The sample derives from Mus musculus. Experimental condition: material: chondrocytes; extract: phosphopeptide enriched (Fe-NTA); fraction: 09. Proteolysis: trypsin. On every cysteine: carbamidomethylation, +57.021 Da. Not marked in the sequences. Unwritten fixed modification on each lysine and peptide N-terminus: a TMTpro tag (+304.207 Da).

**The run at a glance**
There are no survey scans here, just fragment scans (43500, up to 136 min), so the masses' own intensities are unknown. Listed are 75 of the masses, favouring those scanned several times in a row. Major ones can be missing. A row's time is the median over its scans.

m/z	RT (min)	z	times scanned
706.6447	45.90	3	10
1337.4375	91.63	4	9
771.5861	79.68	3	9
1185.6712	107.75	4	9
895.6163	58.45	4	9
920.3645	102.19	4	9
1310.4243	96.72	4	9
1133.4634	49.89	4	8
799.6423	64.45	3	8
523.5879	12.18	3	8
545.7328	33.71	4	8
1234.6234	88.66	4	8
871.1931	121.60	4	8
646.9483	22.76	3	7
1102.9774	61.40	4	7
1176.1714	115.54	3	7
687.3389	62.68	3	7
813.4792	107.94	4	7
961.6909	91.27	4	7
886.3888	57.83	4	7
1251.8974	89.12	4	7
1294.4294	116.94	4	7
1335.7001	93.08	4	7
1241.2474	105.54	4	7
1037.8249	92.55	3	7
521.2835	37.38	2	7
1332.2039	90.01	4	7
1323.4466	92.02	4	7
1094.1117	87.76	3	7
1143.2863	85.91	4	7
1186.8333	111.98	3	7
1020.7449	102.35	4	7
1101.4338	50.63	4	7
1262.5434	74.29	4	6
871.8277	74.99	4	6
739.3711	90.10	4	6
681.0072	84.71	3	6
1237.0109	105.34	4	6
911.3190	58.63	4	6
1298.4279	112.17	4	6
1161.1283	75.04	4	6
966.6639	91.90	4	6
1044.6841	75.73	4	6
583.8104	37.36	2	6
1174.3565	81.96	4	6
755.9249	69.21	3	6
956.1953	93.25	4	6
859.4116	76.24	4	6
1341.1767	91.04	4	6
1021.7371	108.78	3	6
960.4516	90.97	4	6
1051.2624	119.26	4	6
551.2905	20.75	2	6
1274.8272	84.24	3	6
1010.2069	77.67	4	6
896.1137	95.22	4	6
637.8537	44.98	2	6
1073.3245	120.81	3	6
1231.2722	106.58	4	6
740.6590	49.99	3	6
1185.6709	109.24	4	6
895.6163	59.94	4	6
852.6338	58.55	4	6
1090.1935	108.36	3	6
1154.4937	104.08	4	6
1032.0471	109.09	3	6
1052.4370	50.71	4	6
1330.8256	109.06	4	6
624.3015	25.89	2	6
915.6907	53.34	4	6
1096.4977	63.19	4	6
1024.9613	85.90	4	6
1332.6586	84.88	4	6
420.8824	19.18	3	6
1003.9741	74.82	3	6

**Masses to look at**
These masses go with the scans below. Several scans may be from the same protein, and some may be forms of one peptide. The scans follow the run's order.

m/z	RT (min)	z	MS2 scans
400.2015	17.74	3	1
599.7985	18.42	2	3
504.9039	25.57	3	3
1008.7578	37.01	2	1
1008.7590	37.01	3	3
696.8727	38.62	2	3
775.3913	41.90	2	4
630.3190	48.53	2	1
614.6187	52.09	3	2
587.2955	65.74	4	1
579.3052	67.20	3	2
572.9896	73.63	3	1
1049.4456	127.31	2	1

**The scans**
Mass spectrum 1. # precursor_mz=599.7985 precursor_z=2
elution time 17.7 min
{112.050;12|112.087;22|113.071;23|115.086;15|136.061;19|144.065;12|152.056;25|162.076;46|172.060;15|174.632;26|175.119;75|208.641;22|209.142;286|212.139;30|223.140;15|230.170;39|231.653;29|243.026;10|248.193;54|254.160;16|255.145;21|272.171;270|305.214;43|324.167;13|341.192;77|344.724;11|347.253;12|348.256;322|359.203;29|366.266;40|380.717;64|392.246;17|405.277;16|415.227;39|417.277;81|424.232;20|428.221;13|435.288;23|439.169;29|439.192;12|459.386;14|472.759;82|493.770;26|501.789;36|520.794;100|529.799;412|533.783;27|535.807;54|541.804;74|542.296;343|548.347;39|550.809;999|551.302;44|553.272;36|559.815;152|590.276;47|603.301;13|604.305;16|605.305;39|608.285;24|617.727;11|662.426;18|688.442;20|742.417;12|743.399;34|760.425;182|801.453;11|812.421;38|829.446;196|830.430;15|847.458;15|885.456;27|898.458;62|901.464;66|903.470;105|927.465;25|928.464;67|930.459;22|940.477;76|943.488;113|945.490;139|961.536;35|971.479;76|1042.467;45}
Shortlist:
1. SRPDS[Phospho]PR (99%)
Peak labels: 112.087 imm(R-NH3) | 175.119 y1+ | 254.160 y2-H2O+ | 255.145 y2-NH3+ | 272.171 y2+ | 305.214 tag ion | 341.192 y3-H3PO4+ | 380.717 b4++ | 392.246 b1+ | 415.227 b5-H3PO4++ | 439.169 y3+ | 548.347 b2+ | 550.809 p-H3PO4++ | 553.272 y5-H3PO4+ | 742.417 b4-H2O+ | 743.399 b4-NH3+ | 760.425 b4+ | 829.446 b5-H3PO4+

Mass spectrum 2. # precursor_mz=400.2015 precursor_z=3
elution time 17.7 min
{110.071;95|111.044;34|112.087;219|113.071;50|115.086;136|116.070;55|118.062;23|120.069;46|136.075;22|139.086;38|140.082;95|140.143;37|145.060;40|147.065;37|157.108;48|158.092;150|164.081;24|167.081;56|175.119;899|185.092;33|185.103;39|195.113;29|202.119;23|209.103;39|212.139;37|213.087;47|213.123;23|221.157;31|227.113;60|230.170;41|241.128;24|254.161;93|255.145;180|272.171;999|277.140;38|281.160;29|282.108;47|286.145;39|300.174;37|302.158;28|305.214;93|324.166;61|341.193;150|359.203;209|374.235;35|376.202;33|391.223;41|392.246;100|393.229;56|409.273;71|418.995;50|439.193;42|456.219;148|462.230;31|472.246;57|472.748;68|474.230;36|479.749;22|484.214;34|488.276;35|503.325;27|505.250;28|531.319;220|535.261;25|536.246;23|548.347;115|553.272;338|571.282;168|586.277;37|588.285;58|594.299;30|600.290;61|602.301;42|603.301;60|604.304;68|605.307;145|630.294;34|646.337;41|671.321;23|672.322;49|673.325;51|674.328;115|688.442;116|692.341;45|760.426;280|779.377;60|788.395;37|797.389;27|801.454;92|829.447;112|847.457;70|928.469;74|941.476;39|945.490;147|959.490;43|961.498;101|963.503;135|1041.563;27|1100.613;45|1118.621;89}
Same neutral mass as scan 1, in a different charge state and at about the same time. Shared peaks include scan 1's b1+, b2+, b4+, y1+ and y2+.
Shortlist:
1. SRPDS[Phospho]PR (99%)
Peak labels: 112.087 imm(R-NH3) | 157.108 y1-H2O+ | 158.092 y1-NH3+ | 175.119 y1+ | 185.092 int. PD-CO | 213.087 int. PD | 254.161 y2-H2O+ | 255.145 y2-NH3+ | 272.171 y2+ | 277.140 y5-H3PO4++ | 305.214 tag ion | 341.193 y3-H3PO4+ | 392.246 b1+ | 456.219 y4-H3PO4+ | 531.319 b2-NH3+ | 548.347 b2+ | 553.272 y5-H3PO4+ | 760.426 b4+ | 829.447 b5-H3PO4+

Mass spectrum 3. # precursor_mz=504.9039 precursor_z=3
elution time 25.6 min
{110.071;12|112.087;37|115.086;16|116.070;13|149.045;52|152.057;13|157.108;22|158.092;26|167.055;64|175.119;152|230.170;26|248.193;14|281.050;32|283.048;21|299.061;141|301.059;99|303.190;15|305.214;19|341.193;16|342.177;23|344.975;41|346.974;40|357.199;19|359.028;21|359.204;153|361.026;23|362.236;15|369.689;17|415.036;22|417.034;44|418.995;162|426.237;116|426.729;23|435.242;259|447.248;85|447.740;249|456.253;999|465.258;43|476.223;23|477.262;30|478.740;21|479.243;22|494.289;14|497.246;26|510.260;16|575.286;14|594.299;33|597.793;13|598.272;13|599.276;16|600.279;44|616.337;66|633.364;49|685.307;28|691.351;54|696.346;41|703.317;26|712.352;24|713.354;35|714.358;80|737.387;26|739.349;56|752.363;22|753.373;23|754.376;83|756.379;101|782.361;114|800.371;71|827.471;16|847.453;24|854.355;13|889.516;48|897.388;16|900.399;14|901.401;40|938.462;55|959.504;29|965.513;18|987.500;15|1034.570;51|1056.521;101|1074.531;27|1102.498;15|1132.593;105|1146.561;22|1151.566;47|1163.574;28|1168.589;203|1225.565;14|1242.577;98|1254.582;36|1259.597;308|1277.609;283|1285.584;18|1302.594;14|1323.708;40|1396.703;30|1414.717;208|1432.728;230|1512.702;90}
Shortlist:
1. GDRPPCS[Phospho]PSR (90%)
Peak labels: 112.087 imm(R-NH3) | 157.108 y1-H2O+ | 158.092 y1-NH3+ | 175.119 y1+ | 305.214 tag ion | 341.193 y3-H2O+ | 342.177 y3-NH3+ | 357.199 b4-NH3++ | 359.204 y3+ | 362.236 b1+ | 477.262 b2+ | 616.337 b3-NH3+ | 633.364 b3+ | 685.307 y6-H3PO4+ | 782.361 y7-H3PO4+ | 827.471 b5+ | 938.462 y8-H3PO4+ | 959.504 a6+ | 987.500 b6+ | 1056.521 b7-H3PO4+ | 1512.702 p+

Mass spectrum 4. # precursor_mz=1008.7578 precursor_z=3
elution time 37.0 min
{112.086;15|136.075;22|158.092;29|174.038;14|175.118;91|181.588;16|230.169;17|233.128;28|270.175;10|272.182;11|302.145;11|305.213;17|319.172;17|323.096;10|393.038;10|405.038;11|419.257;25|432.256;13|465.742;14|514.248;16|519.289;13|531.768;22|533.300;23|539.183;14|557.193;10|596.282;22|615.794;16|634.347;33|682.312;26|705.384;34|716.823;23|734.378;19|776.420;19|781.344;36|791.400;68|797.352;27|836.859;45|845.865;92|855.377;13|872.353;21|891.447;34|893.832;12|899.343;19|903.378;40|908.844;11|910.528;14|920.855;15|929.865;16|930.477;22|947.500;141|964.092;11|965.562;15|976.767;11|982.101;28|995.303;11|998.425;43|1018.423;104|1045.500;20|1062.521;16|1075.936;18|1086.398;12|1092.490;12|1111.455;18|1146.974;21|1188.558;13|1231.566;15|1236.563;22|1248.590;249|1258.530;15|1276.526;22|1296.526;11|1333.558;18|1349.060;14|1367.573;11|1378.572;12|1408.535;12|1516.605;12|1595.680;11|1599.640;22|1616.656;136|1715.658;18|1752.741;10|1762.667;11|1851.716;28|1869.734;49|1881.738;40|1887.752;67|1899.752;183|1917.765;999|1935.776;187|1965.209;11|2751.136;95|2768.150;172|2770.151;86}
Shortlist:
1. NNTAADTEDEES[Phospho]DGEDRGGGTSGSLR (99%)
Peak labels: 112.086 imm(R-NH3) | 158.092 y1-NH3+ | 175.118 y1+ | 305.213 tag ion | 419.257 b1+ | 432.256 y4+ | 465.742 y10-NH3++ | 519.289 y5+ | 531.768 y11++ | 533.300 b2+ | 615.794 y13-H2O++ | 634.347 b3+ | 682.312 y14++ | 705.384 b4+ | 716.823 y15-H3PO4++ | 734.378 y8+ | 776.420 b5+ | 781.344 y16-H3PO4++ | 791.400 y9+ | 845.865 y17-H3PO4++ | 891.447 b6+ | 903.378 y18-H3PO4++ | 930.477 y10-NH3+ | 947.500 y10+ | 1018.423 y20-H3PO4++ | 1045.500 y11-NH3+ | 1062.521 y11+ | 1075.936 y21-H3PO4++ | 1111.455 y22-H3PO4++ | 1146.974 y23-H3PO4++ | 1231.566 y13-NH3+ | 1236.563 b9+ | 1248.590 y13+ | 1276.526 b23-H3PO4++

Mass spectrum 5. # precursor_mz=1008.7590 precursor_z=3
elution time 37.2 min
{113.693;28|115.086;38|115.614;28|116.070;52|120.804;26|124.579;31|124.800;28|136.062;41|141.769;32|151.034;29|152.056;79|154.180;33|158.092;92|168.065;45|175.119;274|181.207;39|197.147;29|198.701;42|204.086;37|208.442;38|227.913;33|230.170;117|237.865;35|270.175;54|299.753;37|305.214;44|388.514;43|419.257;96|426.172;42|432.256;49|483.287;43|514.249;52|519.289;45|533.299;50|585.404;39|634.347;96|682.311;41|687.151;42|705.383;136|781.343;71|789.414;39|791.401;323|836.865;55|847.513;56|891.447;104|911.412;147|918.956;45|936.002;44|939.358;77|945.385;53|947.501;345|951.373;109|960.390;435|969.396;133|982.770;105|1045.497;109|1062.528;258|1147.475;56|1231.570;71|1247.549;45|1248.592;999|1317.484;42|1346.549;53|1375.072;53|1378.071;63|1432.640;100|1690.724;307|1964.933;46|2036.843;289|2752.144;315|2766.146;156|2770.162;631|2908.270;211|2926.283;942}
Same precursor as scan 4 and at about the same time. The peaks in common include that scan's y1+, y4+, y5+, y9+, y10+, y11+, y13+ and y14++.
Shortlist:
1. NNTAADTEDEES[Phospho]DGEDRGGGTSGSLR (90%)
2. NNTAADT[Phospho]EDEESDGEDRGGGTSGSLR (5%)
Peak labels (first sequence): 158.092 y1-NH3+ | 175.119 y1+ | 305.214 tag ion | 419.257 b1+ | 432.256 y4+ | 519.289 y5+ | 533.299 b2+ | 634.347 b3+ | 682.311 y14++ | 705.383 b4+ | 781.343 y16-H3PO4++ | 791.401 y9+ | 891.447 b6+ | 947.501 y10+ | 1045.497 y11-NH3+ | 1062.528 y11+ | 1231.570 y13-NH3+ | 1248.592 y13+ | 1432.640 y15-H3PO4+ | 1690.724 y17-H3PO4+

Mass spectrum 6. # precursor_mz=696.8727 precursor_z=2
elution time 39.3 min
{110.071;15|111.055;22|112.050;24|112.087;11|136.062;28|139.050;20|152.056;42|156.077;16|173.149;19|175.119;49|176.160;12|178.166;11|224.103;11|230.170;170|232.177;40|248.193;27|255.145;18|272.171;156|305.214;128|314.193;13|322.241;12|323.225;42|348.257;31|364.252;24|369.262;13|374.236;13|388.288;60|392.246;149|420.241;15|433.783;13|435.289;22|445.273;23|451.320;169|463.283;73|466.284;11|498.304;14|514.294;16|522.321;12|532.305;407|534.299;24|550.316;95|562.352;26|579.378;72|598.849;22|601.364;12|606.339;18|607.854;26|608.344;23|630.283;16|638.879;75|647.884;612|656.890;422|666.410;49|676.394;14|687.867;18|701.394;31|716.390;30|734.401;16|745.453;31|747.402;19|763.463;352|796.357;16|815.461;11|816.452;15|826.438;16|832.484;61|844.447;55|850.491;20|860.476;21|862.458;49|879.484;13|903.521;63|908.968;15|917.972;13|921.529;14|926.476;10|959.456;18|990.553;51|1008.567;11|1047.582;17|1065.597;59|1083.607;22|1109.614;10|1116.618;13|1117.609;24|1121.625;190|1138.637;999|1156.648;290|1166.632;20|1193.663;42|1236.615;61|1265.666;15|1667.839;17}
Shortlist:
1. SAS[Phospho]PSQK (99%)
Peak labels: 305.214 tag ion | 364.252 a1+ | 392.246 b1+ | 435.289 a2+ | 445.273 b2-H2O+ | 451.320 y1+ | 463.283 b2+ | 532.305 b3-H3PO4+ | 562.352 y2-NH3+ | 579.378 y2+ | 630.283 b3+ | 647.884 p-H3PO4++ | 666.410 y3+ | 687.867 p-H2O++ | 716.390 b5-H3PO4+ | 745.453 y4-H2O+ | 763.463 y4+ | 796.357 b5-H2O+ | 832.484 y5-H3PO4+ | 844.447 b6-H3PO4+ | 903.521 y6-H3PO4+

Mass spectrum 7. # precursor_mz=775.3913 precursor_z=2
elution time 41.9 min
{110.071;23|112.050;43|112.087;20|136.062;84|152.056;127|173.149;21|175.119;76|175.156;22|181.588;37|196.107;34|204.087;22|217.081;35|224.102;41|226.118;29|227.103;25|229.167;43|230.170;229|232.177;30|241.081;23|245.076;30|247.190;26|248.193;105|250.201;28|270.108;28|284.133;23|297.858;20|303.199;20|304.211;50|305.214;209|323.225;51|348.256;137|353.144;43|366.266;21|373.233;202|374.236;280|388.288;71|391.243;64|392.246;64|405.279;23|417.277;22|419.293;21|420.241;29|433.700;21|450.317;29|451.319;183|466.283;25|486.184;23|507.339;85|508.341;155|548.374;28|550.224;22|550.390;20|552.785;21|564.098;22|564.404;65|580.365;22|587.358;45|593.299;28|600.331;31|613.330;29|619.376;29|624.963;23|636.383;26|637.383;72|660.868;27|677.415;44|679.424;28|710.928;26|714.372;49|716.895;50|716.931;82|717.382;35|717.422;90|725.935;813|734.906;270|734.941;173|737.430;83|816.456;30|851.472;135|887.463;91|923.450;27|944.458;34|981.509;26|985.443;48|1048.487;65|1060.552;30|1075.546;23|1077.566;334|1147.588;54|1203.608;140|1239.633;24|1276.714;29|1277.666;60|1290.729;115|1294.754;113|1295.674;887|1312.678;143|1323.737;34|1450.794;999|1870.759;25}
Shortlist:
1. S[Phospho]PENTEGK (90%)
Peak labels: 305.214 tag ion | 451.319 y1+ | 508.341 y2+ | 600.331 b3-H3PO4+ | 619.376 y3-H2O+ | 637.383 y3+ | 714.372 b4-H3PO4+ | 944.458 b6-H3PO4+ | 981.509 y6+ | 1060.552 y7-H2O+

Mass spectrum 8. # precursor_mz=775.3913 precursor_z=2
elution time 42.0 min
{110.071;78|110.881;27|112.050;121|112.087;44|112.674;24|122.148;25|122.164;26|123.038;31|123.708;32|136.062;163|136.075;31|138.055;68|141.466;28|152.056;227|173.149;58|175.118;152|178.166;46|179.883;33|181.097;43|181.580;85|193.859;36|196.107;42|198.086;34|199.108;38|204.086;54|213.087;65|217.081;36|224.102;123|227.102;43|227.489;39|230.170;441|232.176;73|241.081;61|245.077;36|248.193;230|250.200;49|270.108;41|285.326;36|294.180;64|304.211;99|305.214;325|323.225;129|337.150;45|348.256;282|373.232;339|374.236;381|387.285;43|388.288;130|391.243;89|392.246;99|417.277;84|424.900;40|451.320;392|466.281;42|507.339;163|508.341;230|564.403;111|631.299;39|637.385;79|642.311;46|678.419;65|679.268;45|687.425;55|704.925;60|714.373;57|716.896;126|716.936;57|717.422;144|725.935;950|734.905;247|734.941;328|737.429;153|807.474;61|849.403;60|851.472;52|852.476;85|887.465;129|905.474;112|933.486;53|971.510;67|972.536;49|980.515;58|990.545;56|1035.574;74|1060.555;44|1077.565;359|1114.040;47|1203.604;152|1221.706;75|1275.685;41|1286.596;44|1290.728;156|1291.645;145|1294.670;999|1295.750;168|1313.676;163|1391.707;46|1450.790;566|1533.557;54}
Same precursor as scan 7 and at about the same time. Shared peaks include scan 7's y1+, y2+ and y3+.
Shortlist:
1. S[Phospho]PENTEGK (90%)
Peak labels: 305.214 tag ion | 451.320 y1+ | 508.341 y2+ | 637.385 y3+ | 714.373 b4-H3PO4+ | 852.476 y5+ | 1060.555 y7-H2O+

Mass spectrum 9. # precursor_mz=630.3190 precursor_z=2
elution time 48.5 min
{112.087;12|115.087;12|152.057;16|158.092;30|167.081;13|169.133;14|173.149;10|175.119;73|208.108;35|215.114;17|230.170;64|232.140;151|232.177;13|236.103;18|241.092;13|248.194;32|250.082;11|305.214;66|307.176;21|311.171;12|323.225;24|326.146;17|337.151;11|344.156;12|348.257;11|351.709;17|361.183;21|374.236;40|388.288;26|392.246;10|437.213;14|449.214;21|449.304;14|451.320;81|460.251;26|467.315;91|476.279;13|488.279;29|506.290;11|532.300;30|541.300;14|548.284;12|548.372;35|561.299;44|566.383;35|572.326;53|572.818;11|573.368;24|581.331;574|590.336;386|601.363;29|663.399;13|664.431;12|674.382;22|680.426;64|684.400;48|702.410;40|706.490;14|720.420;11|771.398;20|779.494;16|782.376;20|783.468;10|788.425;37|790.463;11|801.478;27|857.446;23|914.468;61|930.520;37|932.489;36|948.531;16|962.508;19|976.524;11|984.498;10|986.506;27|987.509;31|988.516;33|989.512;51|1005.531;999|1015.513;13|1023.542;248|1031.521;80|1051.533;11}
Shortlist:
1. S[Phospho]NITVEGR (99%)
Peak labels: 112.087 imm(R-NH3) | 158.092 y1-NH3+ | 175.119 y1+ | 215.114 y2-NH3+ | 232.140 y2+ | 305.214 tag ion | 344.156 y3-NH3+ | 361.183 y3+ | 460.251 y4+ | 488.279 b2-H3PO4+ | 561.299 y5+ | 581.331 p-H3PO4++ | 601.363 b3-H3PO4+ | 674.382 y6+ | 702.410 b4-H3PO4+ | 771.398 y7-NH3+ | 782.376 b4-H2O+ | 788.425 y7+ | 801.478 b5-H3PO4+ | 930.520 b6-H3PO4+

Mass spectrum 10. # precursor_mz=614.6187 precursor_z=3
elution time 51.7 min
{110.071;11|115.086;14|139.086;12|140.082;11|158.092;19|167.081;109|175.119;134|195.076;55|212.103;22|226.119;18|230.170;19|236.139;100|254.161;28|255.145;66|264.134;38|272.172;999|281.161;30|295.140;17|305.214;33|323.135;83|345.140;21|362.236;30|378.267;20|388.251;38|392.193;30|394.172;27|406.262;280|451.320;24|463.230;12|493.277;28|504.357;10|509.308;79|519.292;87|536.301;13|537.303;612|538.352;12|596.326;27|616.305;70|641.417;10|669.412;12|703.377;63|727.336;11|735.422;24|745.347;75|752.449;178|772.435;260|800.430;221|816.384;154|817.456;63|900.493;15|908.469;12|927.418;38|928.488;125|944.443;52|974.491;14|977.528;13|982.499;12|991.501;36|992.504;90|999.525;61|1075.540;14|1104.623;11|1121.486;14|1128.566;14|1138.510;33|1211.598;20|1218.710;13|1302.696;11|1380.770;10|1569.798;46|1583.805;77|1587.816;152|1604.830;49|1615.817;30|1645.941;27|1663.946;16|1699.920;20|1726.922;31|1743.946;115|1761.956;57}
Shortlist:
1. TMPS[Phospho]PQAETQDPR (99%)
Peak labels: 158.092 y1-NH3+ | 175.119 y1+ | 226.119 int. PQ | 254.161 y2-H2O+ | 255.145 y2-NH3+ | 272.172 y2+ | 305.214 tag ion | 345.140 int. TQD | 378.267 a1+ | 406.262 b1+ | 509.308 a2+ | 519.292 b2-H2O+ | 537.303 b2+ | 616.305 y5+ | 703.377 b4-H3PO4+ | 727.336 y6-H2O+ | 745.347 y6+ | 800.430 b5-H3PO4+ | 816.384 y7+ | 927.418 y8-NH3+ | 928.488 b6-H3PO4+ | 944.443 y8+ | 999.525 b7-H3PO4+ | 1128.566 b8-H3PO4+

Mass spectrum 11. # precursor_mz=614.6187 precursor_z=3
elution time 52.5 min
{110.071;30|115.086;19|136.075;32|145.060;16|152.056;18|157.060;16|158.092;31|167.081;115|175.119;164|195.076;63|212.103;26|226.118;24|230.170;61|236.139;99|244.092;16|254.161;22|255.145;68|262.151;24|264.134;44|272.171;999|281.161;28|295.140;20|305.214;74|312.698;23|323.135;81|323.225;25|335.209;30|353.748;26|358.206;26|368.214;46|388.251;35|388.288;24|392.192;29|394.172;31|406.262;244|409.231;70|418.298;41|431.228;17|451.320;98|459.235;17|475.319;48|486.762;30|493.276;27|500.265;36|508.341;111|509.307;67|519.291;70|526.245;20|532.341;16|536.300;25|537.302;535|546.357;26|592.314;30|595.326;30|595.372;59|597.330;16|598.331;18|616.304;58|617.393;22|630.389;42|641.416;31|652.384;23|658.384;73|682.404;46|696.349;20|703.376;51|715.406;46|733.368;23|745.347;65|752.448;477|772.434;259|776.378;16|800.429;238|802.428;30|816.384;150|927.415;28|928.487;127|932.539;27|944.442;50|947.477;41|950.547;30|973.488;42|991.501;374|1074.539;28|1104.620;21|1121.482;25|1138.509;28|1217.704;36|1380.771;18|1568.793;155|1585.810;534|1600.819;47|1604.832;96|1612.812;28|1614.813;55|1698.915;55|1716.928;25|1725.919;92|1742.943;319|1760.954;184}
Same precursor as scan 10. Shared peaks include that scan's b1+, b2+, y1+, y2+, y5+, y6+, y7+ and y8+.
Shortlist:
1. TMPS[Phospho]PQAETQDPR (99%)
Peak labels: 158.092 y1-NH3+ | 175.119 y1+ | 254.161 y2-H2O+ | 255.145 y2-NH3+ | 272.171 y2+ | 305.214 tag ion | 406.262 b1+ | 509.307 a2+ | 519.291 b2-H2O+ | 537.302 b2+ | 616.304 y5+ | 703.376 b4-H3PO4+ | 745.347 y6+ | 800.429 b5-H3PO4+ | 816.384 y7+ | 927.415 y8-NH3+ | 928.487 b6-H3PO4+ | 944.442 y8+

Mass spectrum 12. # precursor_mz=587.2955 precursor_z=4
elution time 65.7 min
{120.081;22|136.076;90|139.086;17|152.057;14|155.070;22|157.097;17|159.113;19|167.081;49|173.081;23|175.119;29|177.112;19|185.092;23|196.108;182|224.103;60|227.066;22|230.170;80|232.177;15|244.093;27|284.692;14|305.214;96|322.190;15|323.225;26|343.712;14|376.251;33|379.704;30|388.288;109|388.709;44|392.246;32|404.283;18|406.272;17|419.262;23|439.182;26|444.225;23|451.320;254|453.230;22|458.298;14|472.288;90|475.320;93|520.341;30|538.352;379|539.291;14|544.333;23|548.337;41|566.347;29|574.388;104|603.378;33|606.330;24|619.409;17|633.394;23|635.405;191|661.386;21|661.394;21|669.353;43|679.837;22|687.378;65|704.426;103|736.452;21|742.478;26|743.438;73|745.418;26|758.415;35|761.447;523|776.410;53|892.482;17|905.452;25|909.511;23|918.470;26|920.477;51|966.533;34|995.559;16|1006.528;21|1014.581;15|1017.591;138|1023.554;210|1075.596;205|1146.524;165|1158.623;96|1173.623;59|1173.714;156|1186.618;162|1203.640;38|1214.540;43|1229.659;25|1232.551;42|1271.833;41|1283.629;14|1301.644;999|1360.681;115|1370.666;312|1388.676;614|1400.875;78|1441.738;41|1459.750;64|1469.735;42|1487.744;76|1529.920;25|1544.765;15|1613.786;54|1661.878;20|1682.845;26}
Shortlist:
1. RAETFGGYDSVGS[Phospho]PSK (99%)
Peak labels: 120.081 imm(F) | 136.076 imm(Y) | 157.097 int. VG | 167.081 int. PS-H2O | 185.092 int. PS | 305.214 tag ion | 451.320 y1+ | 520.341 y2-H2O+ | 538.352 y2+ | 633.394 a3+ | 635.405 y3+ | 661.394 b3+ | 704.426 y4-H3PO4+ | 745.418 b4-NH3+ | 761.447 y5-H3PO4+ | 892.482 b5-NH3+ | 909.511 b5+ | 966.533 b6+ | 995.559 a7+ | 1006.528 b7-NH3+ | 1023.554 b7+ | 1158.623 a8+ | 1186.618 b8+ | 1283.629 b9-H2O+ | 1301.644 b9+ | 1360.681 a10+ | 1370.666 b10-H2O+ | 1388.676 b10+ | 1459.750 a11+ | 1469.735 b11-H2O+ | 1487.744 b11+ | 1544.765 b12+ | 1613.786 b13-H3PO4+

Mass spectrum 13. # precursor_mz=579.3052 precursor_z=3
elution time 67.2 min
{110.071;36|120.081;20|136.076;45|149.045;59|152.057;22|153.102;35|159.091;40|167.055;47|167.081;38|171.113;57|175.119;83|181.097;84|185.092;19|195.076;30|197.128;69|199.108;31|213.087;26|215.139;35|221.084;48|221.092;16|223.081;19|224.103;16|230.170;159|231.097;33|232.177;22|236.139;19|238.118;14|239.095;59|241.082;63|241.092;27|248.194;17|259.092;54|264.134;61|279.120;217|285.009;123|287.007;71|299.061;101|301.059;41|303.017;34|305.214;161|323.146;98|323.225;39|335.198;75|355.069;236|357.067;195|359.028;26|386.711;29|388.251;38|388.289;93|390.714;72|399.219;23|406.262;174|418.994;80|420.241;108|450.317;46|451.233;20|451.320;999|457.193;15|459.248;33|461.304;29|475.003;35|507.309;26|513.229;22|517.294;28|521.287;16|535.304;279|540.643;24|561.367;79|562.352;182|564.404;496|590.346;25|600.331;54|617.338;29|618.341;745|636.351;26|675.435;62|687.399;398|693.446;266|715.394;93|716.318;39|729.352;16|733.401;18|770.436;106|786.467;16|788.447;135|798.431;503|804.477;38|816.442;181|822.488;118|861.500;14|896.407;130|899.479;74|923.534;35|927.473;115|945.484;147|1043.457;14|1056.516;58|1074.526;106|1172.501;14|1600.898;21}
Shortlist:
1. TET[Phospho]PTEELK (99%)
Peak labels: 171.113 int. PT-CO | 181.097 int. PT-H2O | 199.108 int. PT | 213.087 int. TE-H2O | 231.097 int. TE | 241.082 int. EE-H2O | 259.092 int. EE | 305.214 tag ion | 406.262 b1+ | 451.320 y1+ | 457.193 int. PTEE | 507.309 a2+ | 517.294 b2-H2O+ | 535.304 b2+ | 564.404 y2+ | 618.341 b3-H3PO4+ | 675.435 y3-H2O+ | 693.446 y3+ | 715.394 b4-H3PO4+ | 716.318 b3+ | 804.477 y4-H2O+ | 816.442 b5-H3PO4+ | 822.488 y4+ | 896.407 b5-H2O+ | 923.534 y5+ | 945.484 b6-H3PO4+ | 1043.457 b6+ | 1074.526 b7-H3PO4+ | 1172.501 b7+

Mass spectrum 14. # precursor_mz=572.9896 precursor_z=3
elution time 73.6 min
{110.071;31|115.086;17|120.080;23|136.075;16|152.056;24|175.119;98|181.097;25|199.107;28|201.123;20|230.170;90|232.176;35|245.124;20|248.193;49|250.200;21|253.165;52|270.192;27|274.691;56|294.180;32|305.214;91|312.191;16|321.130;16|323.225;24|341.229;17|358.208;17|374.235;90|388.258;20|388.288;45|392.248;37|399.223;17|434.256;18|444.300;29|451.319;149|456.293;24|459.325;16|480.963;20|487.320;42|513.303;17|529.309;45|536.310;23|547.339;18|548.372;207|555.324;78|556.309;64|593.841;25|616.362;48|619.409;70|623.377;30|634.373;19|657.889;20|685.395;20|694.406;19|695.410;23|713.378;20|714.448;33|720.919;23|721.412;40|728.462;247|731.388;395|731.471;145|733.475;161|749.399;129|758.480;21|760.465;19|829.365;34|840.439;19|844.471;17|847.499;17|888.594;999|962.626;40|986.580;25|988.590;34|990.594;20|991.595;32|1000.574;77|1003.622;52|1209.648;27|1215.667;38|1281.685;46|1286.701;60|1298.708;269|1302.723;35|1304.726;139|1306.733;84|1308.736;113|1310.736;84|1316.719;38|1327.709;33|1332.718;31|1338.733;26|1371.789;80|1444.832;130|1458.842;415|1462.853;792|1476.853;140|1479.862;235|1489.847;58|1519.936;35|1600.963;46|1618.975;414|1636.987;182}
Shortlist:
1. S[Phospho]LEDLRAPK (99%)
Peak labels: 274.691 y2++ | 305.214 tag ion | 341.229 int. LRA | 388.258 y4++ | 451.319 y1+ | 487.320 b2-H3PO4+ | 536.310 b7-H3PO4++ | 548.372 y2+ | 616.362 b3-H3PO4+ | 619.409 y3+ | 623.377 y8++ | 731.388 b4-H3PO4+ | 758.480 y4-NH3+ | 829.365 b4+ | 844.471 b5-H3PO4+ | 888.594 y5+ | 1000.574 b6-H3PO4+ | 1003.622 y6+

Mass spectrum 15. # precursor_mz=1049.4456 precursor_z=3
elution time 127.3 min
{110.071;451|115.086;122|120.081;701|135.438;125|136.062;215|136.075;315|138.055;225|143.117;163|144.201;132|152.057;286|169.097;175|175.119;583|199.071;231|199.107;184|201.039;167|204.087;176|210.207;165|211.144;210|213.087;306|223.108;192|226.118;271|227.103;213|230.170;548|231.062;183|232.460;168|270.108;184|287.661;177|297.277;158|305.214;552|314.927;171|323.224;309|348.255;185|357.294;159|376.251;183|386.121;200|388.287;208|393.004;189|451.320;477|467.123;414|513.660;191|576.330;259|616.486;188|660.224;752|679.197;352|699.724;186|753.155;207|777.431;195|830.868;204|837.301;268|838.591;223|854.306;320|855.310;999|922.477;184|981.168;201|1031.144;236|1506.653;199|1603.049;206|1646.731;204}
Shortlist: no confident match

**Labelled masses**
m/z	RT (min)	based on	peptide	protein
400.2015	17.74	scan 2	SRPDS[Phospho]PR	Nipbl
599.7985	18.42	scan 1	SRPDS[Phospho]PR	Nipbl
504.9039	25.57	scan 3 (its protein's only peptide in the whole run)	GDRPPCS[Phospho]PSR	Ptbp3 (rests on one peptide)
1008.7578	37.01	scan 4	NNTAADTEDEES[Phospho]DGEDRGGGTSGSLR	Nipbl
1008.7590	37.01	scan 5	NNTAADTEDEES[Phospho]DGEDRGGGTSGSLR (site uncertain)	Nipbl
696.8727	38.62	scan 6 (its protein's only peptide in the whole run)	SAS[Phospho]PSQK	Ell (rests on one peptide)
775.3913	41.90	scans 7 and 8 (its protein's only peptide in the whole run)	S[Phospho]PENTEGK	Hmgn3 (rests on one peptide)
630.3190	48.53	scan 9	S[Phospho]NITVEGR	Dennd1a
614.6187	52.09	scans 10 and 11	TMPS[Phospho]PQAETQDPR	Dennd1a
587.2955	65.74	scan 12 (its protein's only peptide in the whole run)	RAETFGGYDSVGS[Phospho]PSK	Arhgef18 (rests on one peptide)
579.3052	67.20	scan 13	TET[Phospho]PTEELK	Nipbl
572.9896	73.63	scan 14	S[Phospho]LEDLRAPK	Dennd1a
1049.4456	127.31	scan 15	not assigned	-

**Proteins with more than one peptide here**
- Scans 1, 2, 4, 5 and 13: 3 peptides of Nipped-B-like protein (Nipbl, Q6KCD5). These scans cover residues 644-652, 885-891 and 2655-2680 of its 2798 residues.
- Scans 9, 10, 11 and 14: 3 peptides of DENN domain-containing protein 1A (Dennd1a, Q8K382). These scans cover residues 470-482, 510-517 and 592-600 of its 1016 residues.